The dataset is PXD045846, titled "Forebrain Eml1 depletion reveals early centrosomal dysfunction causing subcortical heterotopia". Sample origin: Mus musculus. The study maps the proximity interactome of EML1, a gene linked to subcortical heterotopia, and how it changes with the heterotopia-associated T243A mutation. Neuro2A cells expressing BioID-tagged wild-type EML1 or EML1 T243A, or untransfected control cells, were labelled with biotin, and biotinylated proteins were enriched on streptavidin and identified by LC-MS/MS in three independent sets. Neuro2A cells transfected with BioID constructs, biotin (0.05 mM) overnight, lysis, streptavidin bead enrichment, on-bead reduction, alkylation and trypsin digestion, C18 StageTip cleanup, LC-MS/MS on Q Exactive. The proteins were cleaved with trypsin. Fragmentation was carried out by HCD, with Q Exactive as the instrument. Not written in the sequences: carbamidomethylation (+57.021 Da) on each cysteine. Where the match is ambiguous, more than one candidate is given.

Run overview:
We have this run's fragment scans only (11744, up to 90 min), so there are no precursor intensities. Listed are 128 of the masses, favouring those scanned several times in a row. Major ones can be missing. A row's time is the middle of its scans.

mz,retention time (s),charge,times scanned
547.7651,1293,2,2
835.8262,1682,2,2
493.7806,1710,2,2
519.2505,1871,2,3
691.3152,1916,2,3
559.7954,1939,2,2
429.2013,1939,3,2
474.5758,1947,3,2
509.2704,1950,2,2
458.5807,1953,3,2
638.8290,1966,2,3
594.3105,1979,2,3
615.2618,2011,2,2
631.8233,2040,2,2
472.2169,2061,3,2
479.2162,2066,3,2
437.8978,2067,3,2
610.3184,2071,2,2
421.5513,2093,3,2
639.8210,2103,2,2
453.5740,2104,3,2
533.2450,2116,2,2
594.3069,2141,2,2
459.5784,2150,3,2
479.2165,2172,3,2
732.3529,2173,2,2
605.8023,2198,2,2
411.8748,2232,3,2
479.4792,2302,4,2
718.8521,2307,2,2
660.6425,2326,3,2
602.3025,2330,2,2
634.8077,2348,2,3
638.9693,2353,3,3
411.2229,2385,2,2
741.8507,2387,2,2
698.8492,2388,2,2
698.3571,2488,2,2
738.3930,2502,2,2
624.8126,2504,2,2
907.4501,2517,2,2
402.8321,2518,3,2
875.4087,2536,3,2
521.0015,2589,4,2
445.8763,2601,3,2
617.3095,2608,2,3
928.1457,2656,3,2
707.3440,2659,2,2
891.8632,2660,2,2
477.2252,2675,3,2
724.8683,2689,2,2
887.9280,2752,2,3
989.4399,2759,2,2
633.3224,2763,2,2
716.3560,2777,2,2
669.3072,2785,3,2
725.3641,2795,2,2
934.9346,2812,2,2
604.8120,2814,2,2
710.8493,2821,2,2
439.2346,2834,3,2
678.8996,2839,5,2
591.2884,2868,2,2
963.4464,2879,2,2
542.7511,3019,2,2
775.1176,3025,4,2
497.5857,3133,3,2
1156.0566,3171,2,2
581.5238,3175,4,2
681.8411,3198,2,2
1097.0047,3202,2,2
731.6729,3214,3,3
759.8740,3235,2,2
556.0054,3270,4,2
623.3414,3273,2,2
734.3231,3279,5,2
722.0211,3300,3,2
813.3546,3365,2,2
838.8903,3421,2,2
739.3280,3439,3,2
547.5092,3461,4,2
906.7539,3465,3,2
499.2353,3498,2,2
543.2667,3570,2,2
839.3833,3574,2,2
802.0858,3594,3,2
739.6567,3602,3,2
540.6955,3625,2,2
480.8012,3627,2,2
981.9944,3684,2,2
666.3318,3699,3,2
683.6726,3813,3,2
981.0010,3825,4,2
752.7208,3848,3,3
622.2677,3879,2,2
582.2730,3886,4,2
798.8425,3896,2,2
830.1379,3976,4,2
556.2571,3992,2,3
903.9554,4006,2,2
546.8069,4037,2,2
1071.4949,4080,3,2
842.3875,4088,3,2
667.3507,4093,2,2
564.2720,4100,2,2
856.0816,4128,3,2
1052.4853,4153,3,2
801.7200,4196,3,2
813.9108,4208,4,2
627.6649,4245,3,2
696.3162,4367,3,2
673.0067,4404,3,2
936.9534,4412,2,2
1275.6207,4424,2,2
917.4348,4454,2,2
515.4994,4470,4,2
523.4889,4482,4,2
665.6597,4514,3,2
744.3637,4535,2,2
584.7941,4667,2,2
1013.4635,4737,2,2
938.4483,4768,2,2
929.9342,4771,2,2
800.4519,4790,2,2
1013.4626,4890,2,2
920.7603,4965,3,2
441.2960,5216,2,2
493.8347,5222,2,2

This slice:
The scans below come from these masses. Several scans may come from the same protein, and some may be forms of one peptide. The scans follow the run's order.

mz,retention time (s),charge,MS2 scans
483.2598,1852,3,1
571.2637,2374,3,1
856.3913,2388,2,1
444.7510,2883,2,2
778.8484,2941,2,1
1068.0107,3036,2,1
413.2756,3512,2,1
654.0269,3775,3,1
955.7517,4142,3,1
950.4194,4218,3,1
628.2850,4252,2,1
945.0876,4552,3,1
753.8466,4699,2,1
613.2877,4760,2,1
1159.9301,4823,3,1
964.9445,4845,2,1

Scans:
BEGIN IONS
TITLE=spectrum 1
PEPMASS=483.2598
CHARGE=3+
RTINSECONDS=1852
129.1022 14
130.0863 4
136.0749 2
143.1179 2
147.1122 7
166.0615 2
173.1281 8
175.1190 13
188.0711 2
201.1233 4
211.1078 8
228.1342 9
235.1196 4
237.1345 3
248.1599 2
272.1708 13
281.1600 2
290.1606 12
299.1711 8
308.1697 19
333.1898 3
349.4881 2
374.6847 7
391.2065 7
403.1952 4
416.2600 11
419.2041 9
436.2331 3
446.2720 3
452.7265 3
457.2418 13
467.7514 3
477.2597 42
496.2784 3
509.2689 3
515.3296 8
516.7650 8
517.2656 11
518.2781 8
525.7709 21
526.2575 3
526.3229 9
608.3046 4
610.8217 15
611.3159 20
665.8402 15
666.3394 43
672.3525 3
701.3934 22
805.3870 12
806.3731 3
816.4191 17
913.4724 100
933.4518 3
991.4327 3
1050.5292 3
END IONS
Fragment ions: {"y1+ +R": 175.1190, "y3+ +LQ": 416.2600, "y4++ +Y": 290.1606, "y10+": 1050.5292, "y10++": 525.7709, "y12++ +LG": 610.8217, "b2+ +IN": 228.1342, "y10-H2O++": 516.7650, "b2-NH3+": 211.1078, "precursor-H2O+++": 477.2597, "Y immonium": 136.0749}
Proposed sequence: INLGGSQAAGYLQR
Posterior probability: 90%

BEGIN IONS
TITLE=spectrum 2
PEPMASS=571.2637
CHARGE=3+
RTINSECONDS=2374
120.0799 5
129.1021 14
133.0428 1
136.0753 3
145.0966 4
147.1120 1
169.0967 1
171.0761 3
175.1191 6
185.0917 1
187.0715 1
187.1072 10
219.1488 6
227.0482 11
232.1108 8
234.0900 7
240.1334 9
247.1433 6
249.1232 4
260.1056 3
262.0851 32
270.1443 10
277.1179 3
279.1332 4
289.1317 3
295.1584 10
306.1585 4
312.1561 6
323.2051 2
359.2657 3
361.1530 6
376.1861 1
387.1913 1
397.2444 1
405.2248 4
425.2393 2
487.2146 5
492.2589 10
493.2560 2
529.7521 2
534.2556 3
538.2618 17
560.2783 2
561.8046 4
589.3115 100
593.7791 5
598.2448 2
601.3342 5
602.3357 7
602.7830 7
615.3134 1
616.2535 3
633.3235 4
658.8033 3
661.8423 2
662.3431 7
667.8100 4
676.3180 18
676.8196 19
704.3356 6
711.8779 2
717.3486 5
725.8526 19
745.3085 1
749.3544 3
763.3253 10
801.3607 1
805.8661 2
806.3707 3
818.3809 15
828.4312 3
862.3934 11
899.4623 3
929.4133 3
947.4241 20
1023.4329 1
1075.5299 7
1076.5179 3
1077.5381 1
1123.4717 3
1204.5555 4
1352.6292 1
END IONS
Fragment ions: {"y1+ +R": 175.1191, "y2+ +M": 306.1585, "y3+ +V": 405.2248, "y4+ +S": 492.2589, "y5+ +P": 589.3115, "y5++": 295.1584, "y6+ +D": 704.3356, "y7+ +N": 818.3809, "y8+ +E": 947.4241, "y9++ +K": 538.2618, "y10+ +E": 1204.5555, "y10++": 602.7830, "y11++ +F": 676.3180, "y12++ +V": 725.8526, "y13++ +C": 805.8661, "b2+ +TC": 262.0851, "b3+ +V": 361.1530, "b9+": 1123.4717, "y2-NH3+": 289.1317, "y7-NH3+": 801.3607, "y8-H2O+": 929.4133, "y9-NH3++": 529.7521, "y10-H2O++": 593.7791, "y11-NH3++": 667.8100, "a2+": 234.0900, "internal-SV-H2O": 169.0967, "internal-PS": 185.0917, "internal-SV": 187.1072, "internal-VF-CO": 219.1488, "internal-CV-CO": 232.1108, "internal-VF": 247.1433, "internal-FE-CO": 249.1232, "internal-CV": 260.1056, "internal-FE": 277.1179, "internal-VFE": 376.1861, "internal-KEND": 487.2146, "internal-FEKE": 534.2556, "F immonium": 120.0799, "C(cam) immonium": 133.0428, "y11++ isotope": 676.8196}
Proposed sequence: TCVFEKENDPSVMR
Posterior probability: 99%

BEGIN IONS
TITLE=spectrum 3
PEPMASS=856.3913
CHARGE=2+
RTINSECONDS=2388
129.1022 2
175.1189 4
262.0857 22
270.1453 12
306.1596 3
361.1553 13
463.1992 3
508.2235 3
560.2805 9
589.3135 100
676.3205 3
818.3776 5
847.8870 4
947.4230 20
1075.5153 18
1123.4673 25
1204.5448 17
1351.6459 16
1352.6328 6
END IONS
The same neutral mass as scan 2, in a different charge state and at about the same time. The peaks in common include scan 2's b9+, y1+, y2+, y5+, y7+, y8+, y10+ and y11++.
Fragment ions: {"y1+ +R": 175.1189, "y2+ +M": 306.1596, "y5+ +PSV": 589.3135, "y7+ +ND": 818.3776, "y8+ +E": 947.4230, "y9+ +K": 1075.5153, "y10+ +E": 1204.5448, "y11+ +F": 1351.6459, "y11++": 676.3205, "b2+ +TC": 262.0857, "b3+ +V": 361.1553, "b4+ +F": 508.2235, "b9+": 1123.4673, "precursor-NH3++": 847.8870}
Proposed sequence: TCVFEKENDPSVMR
Posterior probability: 99%

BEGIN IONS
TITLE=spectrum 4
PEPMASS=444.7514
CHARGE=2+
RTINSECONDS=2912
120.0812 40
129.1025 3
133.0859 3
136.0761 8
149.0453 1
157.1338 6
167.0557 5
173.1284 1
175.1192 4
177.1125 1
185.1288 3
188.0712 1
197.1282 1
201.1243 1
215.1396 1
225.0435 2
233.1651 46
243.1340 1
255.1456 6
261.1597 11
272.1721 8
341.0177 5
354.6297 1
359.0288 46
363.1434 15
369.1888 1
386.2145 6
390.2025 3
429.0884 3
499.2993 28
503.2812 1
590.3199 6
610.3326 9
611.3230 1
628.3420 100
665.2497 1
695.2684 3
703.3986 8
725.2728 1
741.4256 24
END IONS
Fragment ions: {"y1+ +R": 175.1192, "y2+ +P": 272.1721, "y3+ +N": 386.2145, "y4+ +L": 499.2993, "y5+ +E": 628.3420, "y6+ +L": 741.4256, "b2+ +FL": 261.1597, "b3+ +E": 390.2025, "b4+ +L": 503.2812, "y2-NH3+": 255.1456, "y3-NH3+": 369.1888, "y5-H2O+": 610.3326, "a2+": 233.1651, "internal-LE-CO": 215.1396, "internal-LE": 243.1340, "F immonium": 120.0812}
Proposed sequence: FLELNPR
Posterior probability: 99%

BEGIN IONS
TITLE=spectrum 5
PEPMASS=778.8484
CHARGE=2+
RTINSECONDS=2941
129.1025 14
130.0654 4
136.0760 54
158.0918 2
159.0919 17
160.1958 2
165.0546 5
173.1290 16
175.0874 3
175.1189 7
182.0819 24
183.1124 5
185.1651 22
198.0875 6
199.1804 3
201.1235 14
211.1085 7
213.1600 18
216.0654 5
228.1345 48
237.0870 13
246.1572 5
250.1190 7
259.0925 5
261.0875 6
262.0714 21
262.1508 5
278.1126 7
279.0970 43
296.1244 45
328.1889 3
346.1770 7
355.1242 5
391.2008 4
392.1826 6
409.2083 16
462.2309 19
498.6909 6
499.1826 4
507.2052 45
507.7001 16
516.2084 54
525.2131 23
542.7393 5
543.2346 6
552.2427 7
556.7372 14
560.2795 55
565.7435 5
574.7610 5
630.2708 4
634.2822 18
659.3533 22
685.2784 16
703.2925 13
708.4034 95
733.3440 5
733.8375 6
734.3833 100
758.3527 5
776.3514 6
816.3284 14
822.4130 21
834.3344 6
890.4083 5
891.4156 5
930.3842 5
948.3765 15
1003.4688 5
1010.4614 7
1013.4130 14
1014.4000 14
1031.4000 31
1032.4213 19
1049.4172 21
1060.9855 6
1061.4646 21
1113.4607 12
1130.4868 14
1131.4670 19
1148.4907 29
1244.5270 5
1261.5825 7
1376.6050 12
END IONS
Fragment ions: {"y1+ +Y": 182.0819, "y2+ +N": 296.1244, "y3+ +L": 409.2083, "b2+ +EE": 259.0925, "b6+": 703.2925, "b7+ +M": 834.3344, "b8+ +N": 948.3765, "b9+ +T": 1049.4172, "b9++": 525.2131, "b10+ +V": 1148.4907, "b11+ +L": 1261.5825, "y2-H2O+": 278.1126, "y2-NH3+": 279.0970, "y3-H2O+": 391.2008, "y3-NH3+": 392.1826, "b3-H2O+": 355.1242, "b6-H2O+": 685.2784, "b7-H2O+": 816.3284, "b9-H2O+": 1031.4000, "b9-H2O++": 516.2084, "b10-H2O+": 1130.4868, "b10-NH3+": 1131.4670, "b10-H2O++": 565.7435, "Y immonium": 136.0760}
Proposed sequence: EENKSDMNTVLNY
Posterior probability: 99%

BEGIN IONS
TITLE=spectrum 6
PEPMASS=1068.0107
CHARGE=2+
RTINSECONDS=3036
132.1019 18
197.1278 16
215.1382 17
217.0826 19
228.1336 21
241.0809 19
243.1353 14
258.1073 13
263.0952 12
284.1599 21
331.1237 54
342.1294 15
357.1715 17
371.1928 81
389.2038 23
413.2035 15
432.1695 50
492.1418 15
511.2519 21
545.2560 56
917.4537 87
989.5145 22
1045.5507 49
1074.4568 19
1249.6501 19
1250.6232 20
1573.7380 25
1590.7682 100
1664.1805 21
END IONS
Fragment ions: {"y1+ +L": 132.1019, "y3+ +QE": 389.2038, "y9+": 917.4537, "y10+ +K": 1045.5507, "y12+ +GF": 1249.6501, "y15+ +PDE": 1590.7682, "b2+ +IT": 215.1382, "b5+ +SEN": 545.2560, "y2-H2O+": 243.1353, "y3-H2O+": 371.1928, "y15-NH3+": 1573.7380, "b2-H2O+": 197.1278, "b3-H2O+": 284.1599, "b4-H2O+": 413.2035, "internal-SE": 217.0826, "internal-VQ": 228.1336, "internal-QE": 258.1073, "internal-SEN": 331.1237, "internal-PDE": 342.1294, "internal-TSEN": 432.1695}
Proposed sequence: ITSENPDEGFKPSSGTVQEL
Posterior probability: 90%

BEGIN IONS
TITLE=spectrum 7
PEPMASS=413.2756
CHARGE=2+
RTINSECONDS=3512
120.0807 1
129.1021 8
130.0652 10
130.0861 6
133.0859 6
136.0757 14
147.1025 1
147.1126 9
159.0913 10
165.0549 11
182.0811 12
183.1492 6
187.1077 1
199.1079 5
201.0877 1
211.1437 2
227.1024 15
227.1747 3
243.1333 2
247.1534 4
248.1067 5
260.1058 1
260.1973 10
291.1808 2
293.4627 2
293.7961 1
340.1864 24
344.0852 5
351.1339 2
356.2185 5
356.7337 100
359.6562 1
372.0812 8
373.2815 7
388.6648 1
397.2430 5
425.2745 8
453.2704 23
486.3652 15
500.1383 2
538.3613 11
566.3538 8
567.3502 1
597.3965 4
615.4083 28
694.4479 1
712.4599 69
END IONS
Fragment ions: {"y1+ +K": 147.1126, "y2+ +L": 260.1973, "y3+ +L": 373.2815, "y4+ +L": 486.3652, "y5+ +E": 615.4083, "y6+ +P": 712.4599, "y6++": 356.7337, "b2+ +LP": 211.1437, "b3+ +E": 340.1864, "b4+ +L": 453.2704, "b5+ +L": 566.3538, "y1-H2O+": 129.1021, "y1-NH3+": 130.0861, "y5-H2O+": 597.3965, "y6-H2O+": 694.4479, "a2+": 183.1492, "a4+": 425.2745, "a5+": 538.3613, "internal-PE-CO": 199.1079, "internal-PE": 227.1024, "internal-LL": 227.1747, "internal-EL": 243.1333, "internal-ELL": 356.2185}
Proposed sequence: LPELLLK
Posterior probability: 99%

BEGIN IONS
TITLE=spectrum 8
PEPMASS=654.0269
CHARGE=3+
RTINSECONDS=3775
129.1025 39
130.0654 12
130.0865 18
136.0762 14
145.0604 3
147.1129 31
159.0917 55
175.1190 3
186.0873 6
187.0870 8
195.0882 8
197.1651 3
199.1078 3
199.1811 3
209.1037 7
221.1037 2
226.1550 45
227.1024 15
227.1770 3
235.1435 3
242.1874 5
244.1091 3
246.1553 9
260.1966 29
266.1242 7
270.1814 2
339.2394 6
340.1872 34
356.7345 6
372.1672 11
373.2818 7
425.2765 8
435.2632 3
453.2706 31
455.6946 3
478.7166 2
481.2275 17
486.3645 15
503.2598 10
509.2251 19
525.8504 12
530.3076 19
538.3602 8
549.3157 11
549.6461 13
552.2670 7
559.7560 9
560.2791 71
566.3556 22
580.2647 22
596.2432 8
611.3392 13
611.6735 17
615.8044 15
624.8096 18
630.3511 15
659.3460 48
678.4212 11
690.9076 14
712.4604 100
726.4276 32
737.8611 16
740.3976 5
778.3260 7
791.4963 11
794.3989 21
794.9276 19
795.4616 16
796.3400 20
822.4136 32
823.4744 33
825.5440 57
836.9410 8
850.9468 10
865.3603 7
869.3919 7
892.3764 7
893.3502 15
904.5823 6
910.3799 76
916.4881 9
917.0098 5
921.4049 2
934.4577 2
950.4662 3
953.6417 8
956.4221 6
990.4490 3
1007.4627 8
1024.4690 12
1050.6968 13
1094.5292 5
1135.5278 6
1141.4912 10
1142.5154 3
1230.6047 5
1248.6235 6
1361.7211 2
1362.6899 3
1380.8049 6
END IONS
Against scan 7, this peptide measures about 1134.52 Da heavier. The peaks in common include scan 7's y1+, y2+, y3+, y4+, y6+ and y6++.
Fragment ions: {"y1+ +K": 147.1129, "y2+ +L": 260.1966, "y3+ +L": 373.2818, "y4+ +L": 486.3645, "y6+ +PE": 712.4604, "y6++": 356.7345, "y7+ +L": 825.5440, "y8+ +K": 953.6417, "y9+ +P": 1050.6968, "y9++": 525.8504, "y12+ +SEN": 1380.8049, "y12++": 690.9076, "y13++ +A": 726.4276, "y15++ +GH": 823.4744, "y15+++": 549.3157, "y16+++ +W": 611.3392, "y17+++ +G": 630.3511, "b4+": 372.1672, "b5+ +H": 509.2251, "b6+ +A": 580.2647, "b8+ +SE": 796.3400, "b9+ +N": 910.3799, "b9++": 455.6946, "b11+ +PK": 1135.5278, "b12+ +L": 1248.6235, "b12++": 624.8096, "b14++ +PE": 737.8611, "b15++ +L": 794.3989, "b16++ +L": 850.9468, "y1-H2O+": 129.1025, "y1-NH3+": 130.0865, "y2-H2O+": 242.1874, "b8-H2O+": 778.3260, "b9-H2O+": 892.3764, "b9-NH3+": 893.3502, "b11-NH3++": 559.7560, "b12-H2O+": 1230.6047, "b12-H2O++": 615.8044, "a5+": 481.2275, "a6+": 552.2670, "internal-GH": 195.0882, "internal-PE-CO": 199.1078, "internal-LL-CO": 199.1811, "internal-HA": 209.1037, "internal-PK": 226.1550, "internal-PE": 227.1024, "internal-LL": 227.1770, "internal-GW": 244.1091, "internal-GHA": 266.1242, "internal-PKL": 339.2394, "internal-LPE": 340.1872, "internal-LPEL": 453.2706, "internal-PELLL": 566.3556, "internal-PKLPEL": 678.4212, "W immonium": 159.0917, "y15+++ isotope": 549.6461, "y16+++ isotope": 611.6735}
Proposed sequence: AGWGHASENPKLPELLLK
Posterior probability: 99%

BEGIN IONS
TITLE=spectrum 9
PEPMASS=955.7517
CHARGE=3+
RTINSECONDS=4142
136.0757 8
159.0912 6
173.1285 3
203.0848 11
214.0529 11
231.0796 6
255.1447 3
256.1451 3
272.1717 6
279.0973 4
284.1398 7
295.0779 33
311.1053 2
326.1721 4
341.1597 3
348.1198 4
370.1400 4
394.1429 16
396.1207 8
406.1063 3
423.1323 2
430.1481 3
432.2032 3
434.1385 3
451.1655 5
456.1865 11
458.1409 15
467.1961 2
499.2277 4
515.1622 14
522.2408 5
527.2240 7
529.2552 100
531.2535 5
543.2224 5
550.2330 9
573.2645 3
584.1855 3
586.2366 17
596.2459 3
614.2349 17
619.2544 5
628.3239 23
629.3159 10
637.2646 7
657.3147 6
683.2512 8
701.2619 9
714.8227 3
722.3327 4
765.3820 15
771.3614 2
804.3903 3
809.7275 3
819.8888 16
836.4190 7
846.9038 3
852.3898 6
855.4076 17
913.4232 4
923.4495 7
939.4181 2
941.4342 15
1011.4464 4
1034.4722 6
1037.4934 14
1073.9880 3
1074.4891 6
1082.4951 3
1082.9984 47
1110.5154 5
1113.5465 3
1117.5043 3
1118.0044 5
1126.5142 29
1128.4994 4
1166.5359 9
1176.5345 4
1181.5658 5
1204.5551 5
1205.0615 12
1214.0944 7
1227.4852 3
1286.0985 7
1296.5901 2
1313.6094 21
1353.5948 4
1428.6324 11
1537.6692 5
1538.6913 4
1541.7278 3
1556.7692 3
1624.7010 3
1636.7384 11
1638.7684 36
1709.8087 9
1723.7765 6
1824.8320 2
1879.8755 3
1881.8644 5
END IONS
Fragment ions: {"y2+ +PR": 272.1717, "y3+ +C": 432.2032, "y4+ +P": 529.2552, "y5+ +V": 628.3239, "y6+ +H": 765.3820, "y7+ +A": 836.4190, "y8+ +S": 923.4495, "y9+ +N": 1037.4934, "y10+ +E": 1166.5359, "y11+ +F": 1313.6094, "y12+ +D": 1428.6324, "y12++": 714.8227, "y13+ +I": 1541.7278, "y13++": 771.3614, "y14+ +P": 1638.7684, "y14++": 819.8888, "y15+ +A": 1709.8087, "y15++": 855.4076, "y16+ +D": 1824.8320, "y17+ +G": 1881.8644, "y17++": 941.4342, "y18++ +W": 1034.4722, "y19++ +P": 1082.9984, "y20++ +S": 1126.5142, "y22++ +GV": 1204.5551, "y23++ +Y": 1286.0985, "b2+ +M[Oxidation]M[Oxidation]": 295.0779, "b3+ +Y": 458.1409, "b4+ +G": 515.1622, "b5+ +V": 614.2349, "b6+ +S": 701.2619, "b11+": 1227.4852, "y2-NH3+": 255.1447, "y11-NH3+": 1296.5901, "y19-H2O++": 1073.9880, "y19-NH3++": 1074.4891, "y20-H2O++": 1117.5043, "y20-NH3++": 1118.0044, "b2-CH4SO+": 231.0796, "b3-CH4SO+": 394.1429, "b4-CH4SO+": 451.1655, "b5-CH4SO+": 550.2330, "b6-CH4SO+": 637.2646, "b6-H2O+": 683.2512, "a3+": 430.1481, "a5+": 586.2366, "internal-PW-CO": 256.1451, "internal-PW": 284.1398, "internal-M[Oxidation]Y": 311.1053, "internal-PID": 326.1721, "internal-PWG": 341.1597, "internal-PWGD": 456.1865, "internal-M[Oxidation]YGV": 467.1961, "internal-PWGDA": 527.2240, "Y immonium": 136.0757, "W immonium": 159.0912, "y22++ isotope": 1205.0615}
Proposed sequence: M[Oxidation]M[Oxidation]YGVSPWGDAPIDFENSAHVPCPR
Posterior probability: 99%

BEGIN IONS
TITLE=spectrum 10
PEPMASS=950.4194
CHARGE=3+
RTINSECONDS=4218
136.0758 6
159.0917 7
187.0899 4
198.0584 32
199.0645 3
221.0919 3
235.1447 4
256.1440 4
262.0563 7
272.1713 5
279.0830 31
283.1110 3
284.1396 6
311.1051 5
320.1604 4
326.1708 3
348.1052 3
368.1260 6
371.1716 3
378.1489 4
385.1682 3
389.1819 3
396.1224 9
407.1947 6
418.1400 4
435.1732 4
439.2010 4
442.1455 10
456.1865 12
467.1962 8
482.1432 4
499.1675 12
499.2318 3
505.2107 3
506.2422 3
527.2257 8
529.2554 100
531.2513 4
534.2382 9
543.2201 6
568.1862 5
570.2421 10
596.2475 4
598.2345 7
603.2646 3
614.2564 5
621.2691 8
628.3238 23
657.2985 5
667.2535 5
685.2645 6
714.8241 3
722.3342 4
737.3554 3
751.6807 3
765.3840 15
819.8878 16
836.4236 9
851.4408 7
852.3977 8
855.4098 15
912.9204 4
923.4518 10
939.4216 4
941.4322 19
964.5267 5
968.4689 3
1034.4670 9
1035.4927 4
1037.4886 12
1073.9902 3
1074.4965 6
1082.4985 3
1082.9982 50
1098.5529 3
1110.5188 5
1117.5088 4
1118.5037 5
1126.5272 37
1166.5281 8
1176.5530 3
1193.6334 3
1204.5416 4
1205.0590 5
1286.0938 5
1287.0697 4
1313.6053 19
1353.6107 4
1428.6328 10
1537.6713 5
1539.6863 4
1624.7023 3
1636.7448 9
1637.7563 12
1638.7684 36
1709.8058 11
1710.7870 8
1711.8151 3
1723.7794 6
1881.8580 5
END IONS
Against scan 9, the neutral mass is about 16.00 Da lighter. Shared peaks include scan 9's y14++, y15+, y15++, y17+, y17++, y18++, y19++ and y23++. Shifted by that mass: scan 9's b2+ to 279.0830, b3+ to 442.1455, b4+ to 499.1675, b5+ to 598.2345, b6+ to 685.2645.
Fragment ions: {"y2+ +PR": 272.1713, "y4+ +PC": 529.2554, "y5+ +V": 628.3238, "y6+ +H": 765.3840, "y7+ +A": 836.4236, "y8+ +S": 923.4518, "y9+ +N": 1037.4886, "y10+ +E": 1166.5281, "y11+ +F": 1313.6053, "y11++": 657.2985, "y12+ +D": 1428.6328, "y12++": 714.8241, "y14+ +PI": 1638.7684, "y14++": 819.8878, "y15+ +A": 1709.8058, "y15++": 855.4098, "y16++ +D": 912.9204, "y17+ +G": 1881.8580, "y17++": 941.4322, "y18++ +W": 1034.4670, "y19++ +P": 1082.9982, "y23++": 1286.0938, "b2+ +MM[Oxidation]": 279.0830, "b3+ +Y": 442.1455, "b4+ +G": 499.1675, "b5+ +V": 598.2345, "b6+ +S": 685.2645, "y19-H2O++": 1073.9902, "y19-NH3++": 1074.4965, "y20-H2O++": 1117.5088, "b3-CH4SO+": 378.1489, "b5-CH4SO+": 534.2382, "b6-CH4SO+": 621.2691, "b6-H2O+": 667.2535, "a5+": 570.2421, "internal-YG": 221.0919, "internal-PW-CO": 256.1440, "internal-M[Oxidation]Y-CO": 283.1110, "internal-PW": 284.1396, "internal-M[Oxidation]Y": 311.1051, "internal-YGV": 320.1604, "internal-PID": 326.1708, "internal-M[Oxidation]YG": 368.1260, "internal-SPW": 371.1716, "internal-YGVS": 407.1947, "internal-PWGD": 456.1865, "internal-M[Oxidation]YGV": 467.1962, "internal-PWGDA": 527.2257, "Y immonium": 136.0758, "W immonium": 159.0917}
Proposed sequence: MM[Oxidation]YGVSPWGDAPIDFENSAHVPCPR
Posterior probability: 70%
Competing matches: M[Oxidation]MYGVSPWGDAPIDFENSAHVPCPR (30%)
Same sequence; the site is what is uncertain.

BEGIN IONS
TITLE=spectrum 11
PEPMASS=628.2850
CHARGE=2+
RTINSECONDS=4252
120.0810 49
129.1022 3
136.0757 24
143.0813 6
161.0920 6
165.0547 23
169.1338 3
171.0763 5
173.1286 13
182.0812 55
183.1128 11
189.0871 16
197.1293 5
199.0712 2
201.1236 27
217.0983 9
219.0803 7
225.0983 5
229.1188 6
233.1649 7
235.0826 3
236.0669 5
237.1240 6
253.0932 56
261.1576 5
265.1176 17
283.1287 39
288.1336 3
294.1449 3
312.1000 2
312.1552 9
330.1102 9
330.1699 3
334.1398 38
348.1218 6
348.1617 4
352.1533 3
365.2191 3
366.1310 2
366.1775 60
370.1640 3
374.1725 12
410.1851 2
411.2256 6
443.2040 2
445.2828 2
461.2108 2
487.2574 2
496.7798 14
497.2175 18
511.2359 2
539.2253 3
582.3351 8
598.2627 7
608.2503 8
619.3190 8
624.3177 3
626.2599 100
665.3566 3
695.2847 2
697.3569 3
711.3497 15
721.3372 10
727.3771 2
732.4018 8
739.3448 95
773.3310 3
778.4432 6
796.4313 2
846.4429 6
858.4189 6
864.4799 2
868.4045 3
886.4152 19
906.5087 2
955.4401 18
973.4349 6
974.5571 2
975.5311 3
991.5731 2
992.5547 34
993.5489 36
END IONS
Fragment ions: {"y1+ +Y": 182.0812, "y2+ +T": 283.1287, "y3+ +S": 370.1640, "b2+ +DH": 253.0932, "b3+ +I": 366.1775, "b4+ +M": 497.2175, "b5+ +E": 626.2599, "b6+ +I": 739.3448, "b7+ +F": 886.4152, "y2-H2O+": 265.1176, "y3-H2O+": 352.1533, "b2-H2O+": 235.0826, "b5-H2O+": 608.2503, "b6-H2O+": 721.3372, "b7-H2O+": 868.4045, "b8-H2O+": 955.4401, "a2+": 225.0983, "a5+": 598.2627, "a6+": 711.3497, "a7+": 858.4189, "internal-ST-CO": 161.0920, "internal-ST-H2O": 171.0763, "internal-ST": 189.0871, "internal-IF-CO": 233.1649, "internal-IF": 261.1576, "internal-IME": 374.1725, "internal-IMEI": 487.2574, "internal-HIME": 511.2359, "F immonium": 120.0810, "Y immonium": 136.0757}
Proposed sequence: DHIMEIFSTY
Posterior probability: 99%

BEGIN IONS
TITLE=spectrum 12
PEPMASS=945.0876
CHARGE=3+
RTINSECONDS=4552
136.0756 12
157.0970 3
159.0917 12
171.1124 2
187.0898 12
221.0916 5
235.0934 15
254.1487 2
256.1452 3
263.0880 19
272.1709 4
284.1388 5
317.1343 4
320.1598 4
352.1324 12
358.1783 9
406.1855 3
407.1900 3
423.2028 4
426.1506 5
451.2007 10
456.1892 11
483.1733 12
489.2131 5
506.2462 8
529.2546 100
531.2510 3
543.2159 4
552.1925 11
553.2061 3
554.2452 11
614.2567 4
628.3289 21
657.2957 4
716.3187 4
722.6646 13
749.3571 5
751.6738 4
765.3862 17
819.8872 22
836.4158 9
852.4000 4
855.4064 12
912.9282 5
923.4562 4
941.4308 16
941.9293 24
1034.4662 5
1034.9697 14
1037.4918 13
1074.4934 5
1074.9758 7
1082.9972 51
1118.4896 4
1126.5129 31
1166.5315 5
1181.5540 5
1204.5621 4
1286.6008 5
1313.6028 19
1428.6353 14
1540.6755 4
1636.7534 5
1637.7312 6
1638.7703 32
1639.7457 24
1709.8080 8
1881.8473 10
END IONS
Relative to scan 9, the neutral mass is about 31.99 Da lighter. Recurring here: that scan's y15+, y15++, y17+, y17++, y18++, y19++, y20++ and y22++. Moved by the same mass: scan 9's b2+ to 263.0880, b3+ to 426.1506, b4+ to 483.1733.
Fragment ions: {"y2+ +PR": 272.1709, "y4+ +PC": 529.2546, "y5+ +V": 628.3289, "y6+ +H": 765.3862, "y7+ +A": 836.4158, "y8+ +S": 923.4562, "y9+ +N": 1037.4918, "y10+ +E": 1166.5315, "y11+ +F": 1313.6028, "y12+ +D": 1428.6353, "y14+ +PI": 1638.7703, "y14++": 819.8872, "y15+ +A": 1709.8080, "y15++": 855.4064, "y16++ +D": 912.9282, "y17+ +G": 1881.8473, "y17++": 941.4308, "y18++ +W": 1034.4662, "y19++ +P": 1082.9972, "y20++ +S": 1126.5129, "y22++ +GV": 1204.5621, "b2+ +MM": 263.0880, "b3+ +Y": 426.1506, "b4+ +G": 483.1733, "y19-NH3++": 1074.4934, "a2+": 235.0934, "internal-GV": 157.0970, "internal-YG": 221.0916, "internal-PW-CO": 256.1452, "internal-PW": 284.1388, "internal-YGV": 320.1598, "internal-MYG": 352.1324, "internal-YGVS": 407.1900, "internal-MYGV": 451.2007, "internal-PWGD": 456.1892, "Y immonium": 136.0756, "W immonium": 159.0917, "y17++ isotope": 941.9293}
Proposed sequence: MMYGVSPWGDAPIDFENSAHVPCPR
Posterior probability: 99%

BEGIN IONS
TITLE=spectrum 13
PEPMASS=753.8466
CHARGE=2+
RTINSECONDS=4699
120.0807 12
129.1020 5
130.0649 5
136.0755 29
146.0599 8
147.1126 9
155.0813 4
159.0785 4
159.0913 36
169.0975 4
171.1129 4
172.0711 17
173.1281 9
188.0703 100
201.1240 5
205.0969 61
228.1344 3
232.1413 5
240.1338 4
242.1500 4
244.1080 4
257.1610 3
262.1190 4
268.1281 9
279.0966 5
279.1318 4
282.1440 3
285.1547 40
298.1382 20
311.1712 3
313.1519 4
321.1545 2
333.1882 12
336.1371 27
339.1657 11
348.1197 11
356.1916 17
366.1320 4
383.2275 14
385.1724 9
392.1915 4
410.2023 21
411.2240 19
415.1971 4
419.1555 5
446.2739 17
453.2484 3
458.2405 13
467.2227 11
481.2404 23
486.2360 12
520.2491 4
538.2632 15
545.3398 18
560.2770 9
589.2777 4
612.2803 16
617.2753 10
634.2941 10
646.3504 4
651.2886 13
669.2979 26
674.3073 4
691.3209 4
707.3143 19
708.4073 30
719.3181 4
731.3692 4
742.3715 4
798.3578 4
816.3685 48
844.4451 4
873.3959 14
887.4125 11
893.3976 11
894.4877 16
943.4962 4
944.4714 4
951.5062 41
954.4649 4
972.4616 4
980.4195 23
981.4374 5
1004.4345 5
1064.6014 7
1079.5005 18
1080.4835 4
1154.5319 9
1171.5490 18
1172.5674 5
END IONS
Fragment ions: {"y1+ +W": 205.0969, "y2+ +M": 336.1371, "y6+": 719.3181, "y7+ +P": 816.3685, "y8+ +G": 873.3959, "y9+ +M": 1004.4345, "b2+ +NG": 172.0711, "b3+ +I": 285.1547, "b4+ +A": 356.1916, "b6+ +FM": 634.2941, "b7+ +G": 691.3209, "b10+ +PPS": 972.4616, "b12+ +QA": 1171.5490, "y7-H2O+": 798.3578, "b3-NH3+": 268.1281, "b4-NH3+": 339.1657, "b5-NH3+": 486.2360, "b6-NH3+": 617.2753, "b12-NH3+": 1154.5319, "a3+": 257.1610, "internal-GIA": 242.1500, "internal-PPS": 282.1440, "internal-PSQ": 313.1519, "internal-PPSQ": 410.2023, "internal-PPSQA": 481.2404, "internal-PPSQAM": 612.2803, "F immonium": 120.0807, "W immonium": 159.0913}
Proposed sequence: NGIAFMGPPSQAMW
Posterior probability: 99%

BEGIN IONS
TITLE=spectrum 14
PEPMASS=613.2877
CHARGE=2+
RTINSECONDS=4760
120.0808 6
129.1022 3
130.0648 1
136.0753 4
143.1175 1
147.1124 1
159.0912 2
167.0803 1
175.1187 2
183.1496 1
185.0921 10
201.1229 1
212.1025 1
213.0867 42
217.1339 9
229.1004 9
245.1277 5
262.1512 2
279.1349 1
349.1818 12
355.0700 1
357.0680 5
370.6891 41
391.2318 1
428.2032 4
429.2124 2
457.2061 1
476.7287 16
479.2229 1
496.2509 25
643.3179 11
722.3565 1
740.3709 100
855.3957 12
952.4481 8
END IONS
Fragment ions: {"y1+ +R": 175.1187, "y2+ +S": 262.1512, "y3+ +S": 349.1818, "y4+ +F": 496.2509, "y5+ +F": 643.3179, "y6+ +P": 740.3709, "y6++": 370.6891, "y7+ +D": 855.3957, "y7++": 428.2032, "y8+ +P": 952.4481, "y8++": 476.7287, "y4-NH3+": 479.2229, "y6-H2O+": 722.3565, "internal-PD-CO": 185.0921, "internal-PD": 213.0867, "internal-PF-CO": 217.1339, "internal-PF": 245.1277, "internal-PDPF": 457.2061, "F immonium": 120.0808}
Proposed sequence: CLPDPFFSSR
Posterior probability: 99%

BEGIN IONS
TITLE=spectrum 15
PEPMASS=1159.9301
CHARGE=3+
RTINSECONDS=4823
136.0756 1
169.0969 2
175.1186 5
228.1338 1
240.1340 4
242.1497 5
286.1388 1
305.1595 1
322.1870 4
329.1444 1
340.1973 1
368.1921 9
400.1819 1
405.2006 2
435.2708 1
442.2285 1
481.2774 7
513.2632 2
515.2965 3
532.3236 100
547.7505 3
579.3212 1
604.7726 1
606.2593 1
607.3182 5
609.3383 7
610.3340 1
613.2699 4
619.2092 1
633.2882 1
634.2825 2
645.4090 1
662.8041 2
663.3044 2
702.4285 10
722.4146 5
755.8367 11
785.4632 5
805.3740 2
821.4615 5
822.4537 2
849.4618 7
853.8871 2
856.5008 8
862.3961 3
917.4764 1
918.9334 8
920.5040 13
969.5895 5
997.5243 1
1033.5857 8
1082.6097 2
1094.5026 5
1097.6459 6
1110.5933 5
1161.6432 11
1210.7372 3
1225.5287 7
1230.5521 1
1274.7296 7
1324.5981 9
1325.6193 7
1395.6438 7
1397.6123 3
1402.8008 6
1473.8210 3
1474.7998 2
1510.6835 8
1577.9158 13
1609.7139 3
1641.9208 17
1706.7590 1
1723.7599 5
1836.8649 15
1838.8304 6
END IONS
Fragment ions: {"y1+ +R": 175.1186, "y2+ +F": 322.1870, "y3+ +L": 435.2708, "y4+ +P": 532.3236, "y5+ +I": 645.4090, "y6+ +G": 702.4285, "y7+ +M[Oxidation]": 849.4618, "y8+ +A": 920.5040, "y9+ +I": 1033.5857, "y10+ +Q": 1161.6432, "y11+ +L": 1274.7296, "y12+ +Q": 1402.8008, "y13+ +A": 1473.8210, "y15+ +PA": 1641.9208, "y15++": 821.4615, "b2+ +LQ": 242.1497, "b5+ +VEH": 607.3182, "b9+": 1094.5026, "b9++": 547.7505, "b10+ +M": 1225.5287, "b10++": 613.2699, "b11+ +V": 1324.5981, "b11++": 662.8041, "b12+ +A": 1395.6438, "b13++ +D": 755.8367, "b14++ +V": 805.3740, "b15+ +N": 1723.7599, "b15++": 862.3961, "b16+ +L": 1836.8649, "b16++": 918.9334, "y2-NH3+": 305.1595, "y4-NH3+": 515.2965, "y7-CH4SO+": 785.4632, "y8-CH4SO+": 856.5008, "y9-CH4SO+": 969.5895, "y10-CH4SO+": 1097.6459, "y11-CH4SO+": 1210.7372, "y15-CH4SO+": 1577.9158, "b15-NH3+": 1706.7590, "b15-NH3++": 853.8871, "a5+": 579.3212, "internal-PA": 169.0969, "internal-QV": 228.1338, "internal-PAA": 240.1340, "internal-VAD": 286.1388, "internal-DVN": 329.1444, "internal-PAAQ": 368.1921, "internal-ADVN": 400.1819, "internal-DVNL": 442.2285, "internal-PAAQL": 481.2774, "internal-PAAQLQ": 609.3383, "b11++ isotope": 663.3044}
Proposed sequence: LQVEHPCTEMVADVNLPAAQLQIAM[Oxidation]GIPLFR
Posterior probability: 99%

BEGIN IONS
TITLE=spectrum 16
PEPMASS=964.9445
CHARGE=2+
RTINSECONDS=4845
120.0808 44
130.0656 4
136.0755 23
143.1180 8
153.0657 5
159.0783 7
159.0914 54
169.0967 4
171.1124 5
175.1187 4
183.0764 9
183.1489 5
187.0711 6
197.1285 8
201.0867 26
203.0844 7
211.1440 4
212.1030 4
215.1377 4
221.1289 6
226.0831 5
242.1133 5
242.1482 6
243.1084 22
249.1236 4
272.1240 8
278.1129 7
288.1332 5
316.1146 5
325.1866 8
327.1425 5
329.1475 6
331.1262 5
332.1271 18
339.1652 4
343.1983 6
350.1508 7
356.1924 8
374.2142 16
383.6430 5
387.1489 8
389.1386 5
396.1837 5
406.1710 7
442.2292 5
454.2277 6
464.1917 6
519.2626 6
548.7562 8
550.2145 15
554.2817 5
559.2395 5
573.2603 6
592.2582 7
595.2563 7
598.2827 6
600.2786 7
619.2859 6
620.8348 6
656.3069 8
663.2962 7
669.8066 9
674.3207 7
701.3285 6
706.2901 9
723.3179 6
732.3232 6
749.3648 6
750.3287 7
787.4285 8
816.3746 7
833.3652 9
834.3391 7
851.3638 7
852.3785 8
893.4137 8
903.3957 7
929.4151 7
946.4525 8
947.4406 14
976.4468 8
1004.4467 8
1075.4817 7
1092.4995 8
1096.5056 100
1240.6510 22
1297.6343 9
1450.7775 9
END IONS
Fragment ions: none
Proposed sequence: unknown

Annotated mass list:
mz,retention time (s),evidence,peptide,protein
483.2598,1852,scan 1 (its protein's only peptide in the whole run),INLGGSQAAGYLQR,Actr5 (rests on one peptide)
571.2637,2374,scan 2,TCVFEKENDPSVMR,Acaca
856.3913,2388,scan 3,TCVFEKENDPSVMR,Acaca
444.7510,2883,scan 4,FLELNPR,Acaca (or a close relative)
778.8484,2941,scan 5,EENKSDMNTVLNY,Acaca
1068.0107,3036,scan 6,ITSENPDEGFKPSSGTVQEL,Acaca (or a close relative)
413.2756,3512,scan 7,LPELLLK,Acaca
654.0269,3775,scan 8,AGWGHASENPKLPELLLK,Acaca
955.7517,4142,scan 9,M[Oxidation]M[Oxidation]YGVSPWGDAPIDFENSAHVPCPR,Acaca
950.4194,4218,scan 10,MM[Oxidation]YGVSPWGDAPIDFENSAHVPCPR (site uncertain),Acaca
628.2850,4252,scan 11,DHIMEIFSTY,Rnps1
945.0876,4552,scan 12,MMYGVSPWGDAPIDFENSAHVPCPR,Acaca
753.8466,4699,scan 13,NGIAFMGPPSQAMW,Acaca
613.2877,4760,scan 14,CLPDPFFSSR,Acaca
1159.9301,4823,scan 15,LQVEHPCTEMVADVNLPAAQLQIAM[Oxidation]GIPLFR,Acaca
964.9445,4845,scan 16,not assigned,-

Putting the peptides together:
- Scans 2, 3, 4, 5, 6, 7, 8, 9, 10, 12, 13, 14 and 15: 10 peptides of Acetyl-CoA carboxylase 1 (Acaca, Q5SWU9). These scans cover residues 206-237, 434-471, 477-501, 509-528, 741-754, 867-876 and 1014-1026 of its 2345 residues. 2 of the peptides could also come from a close relative.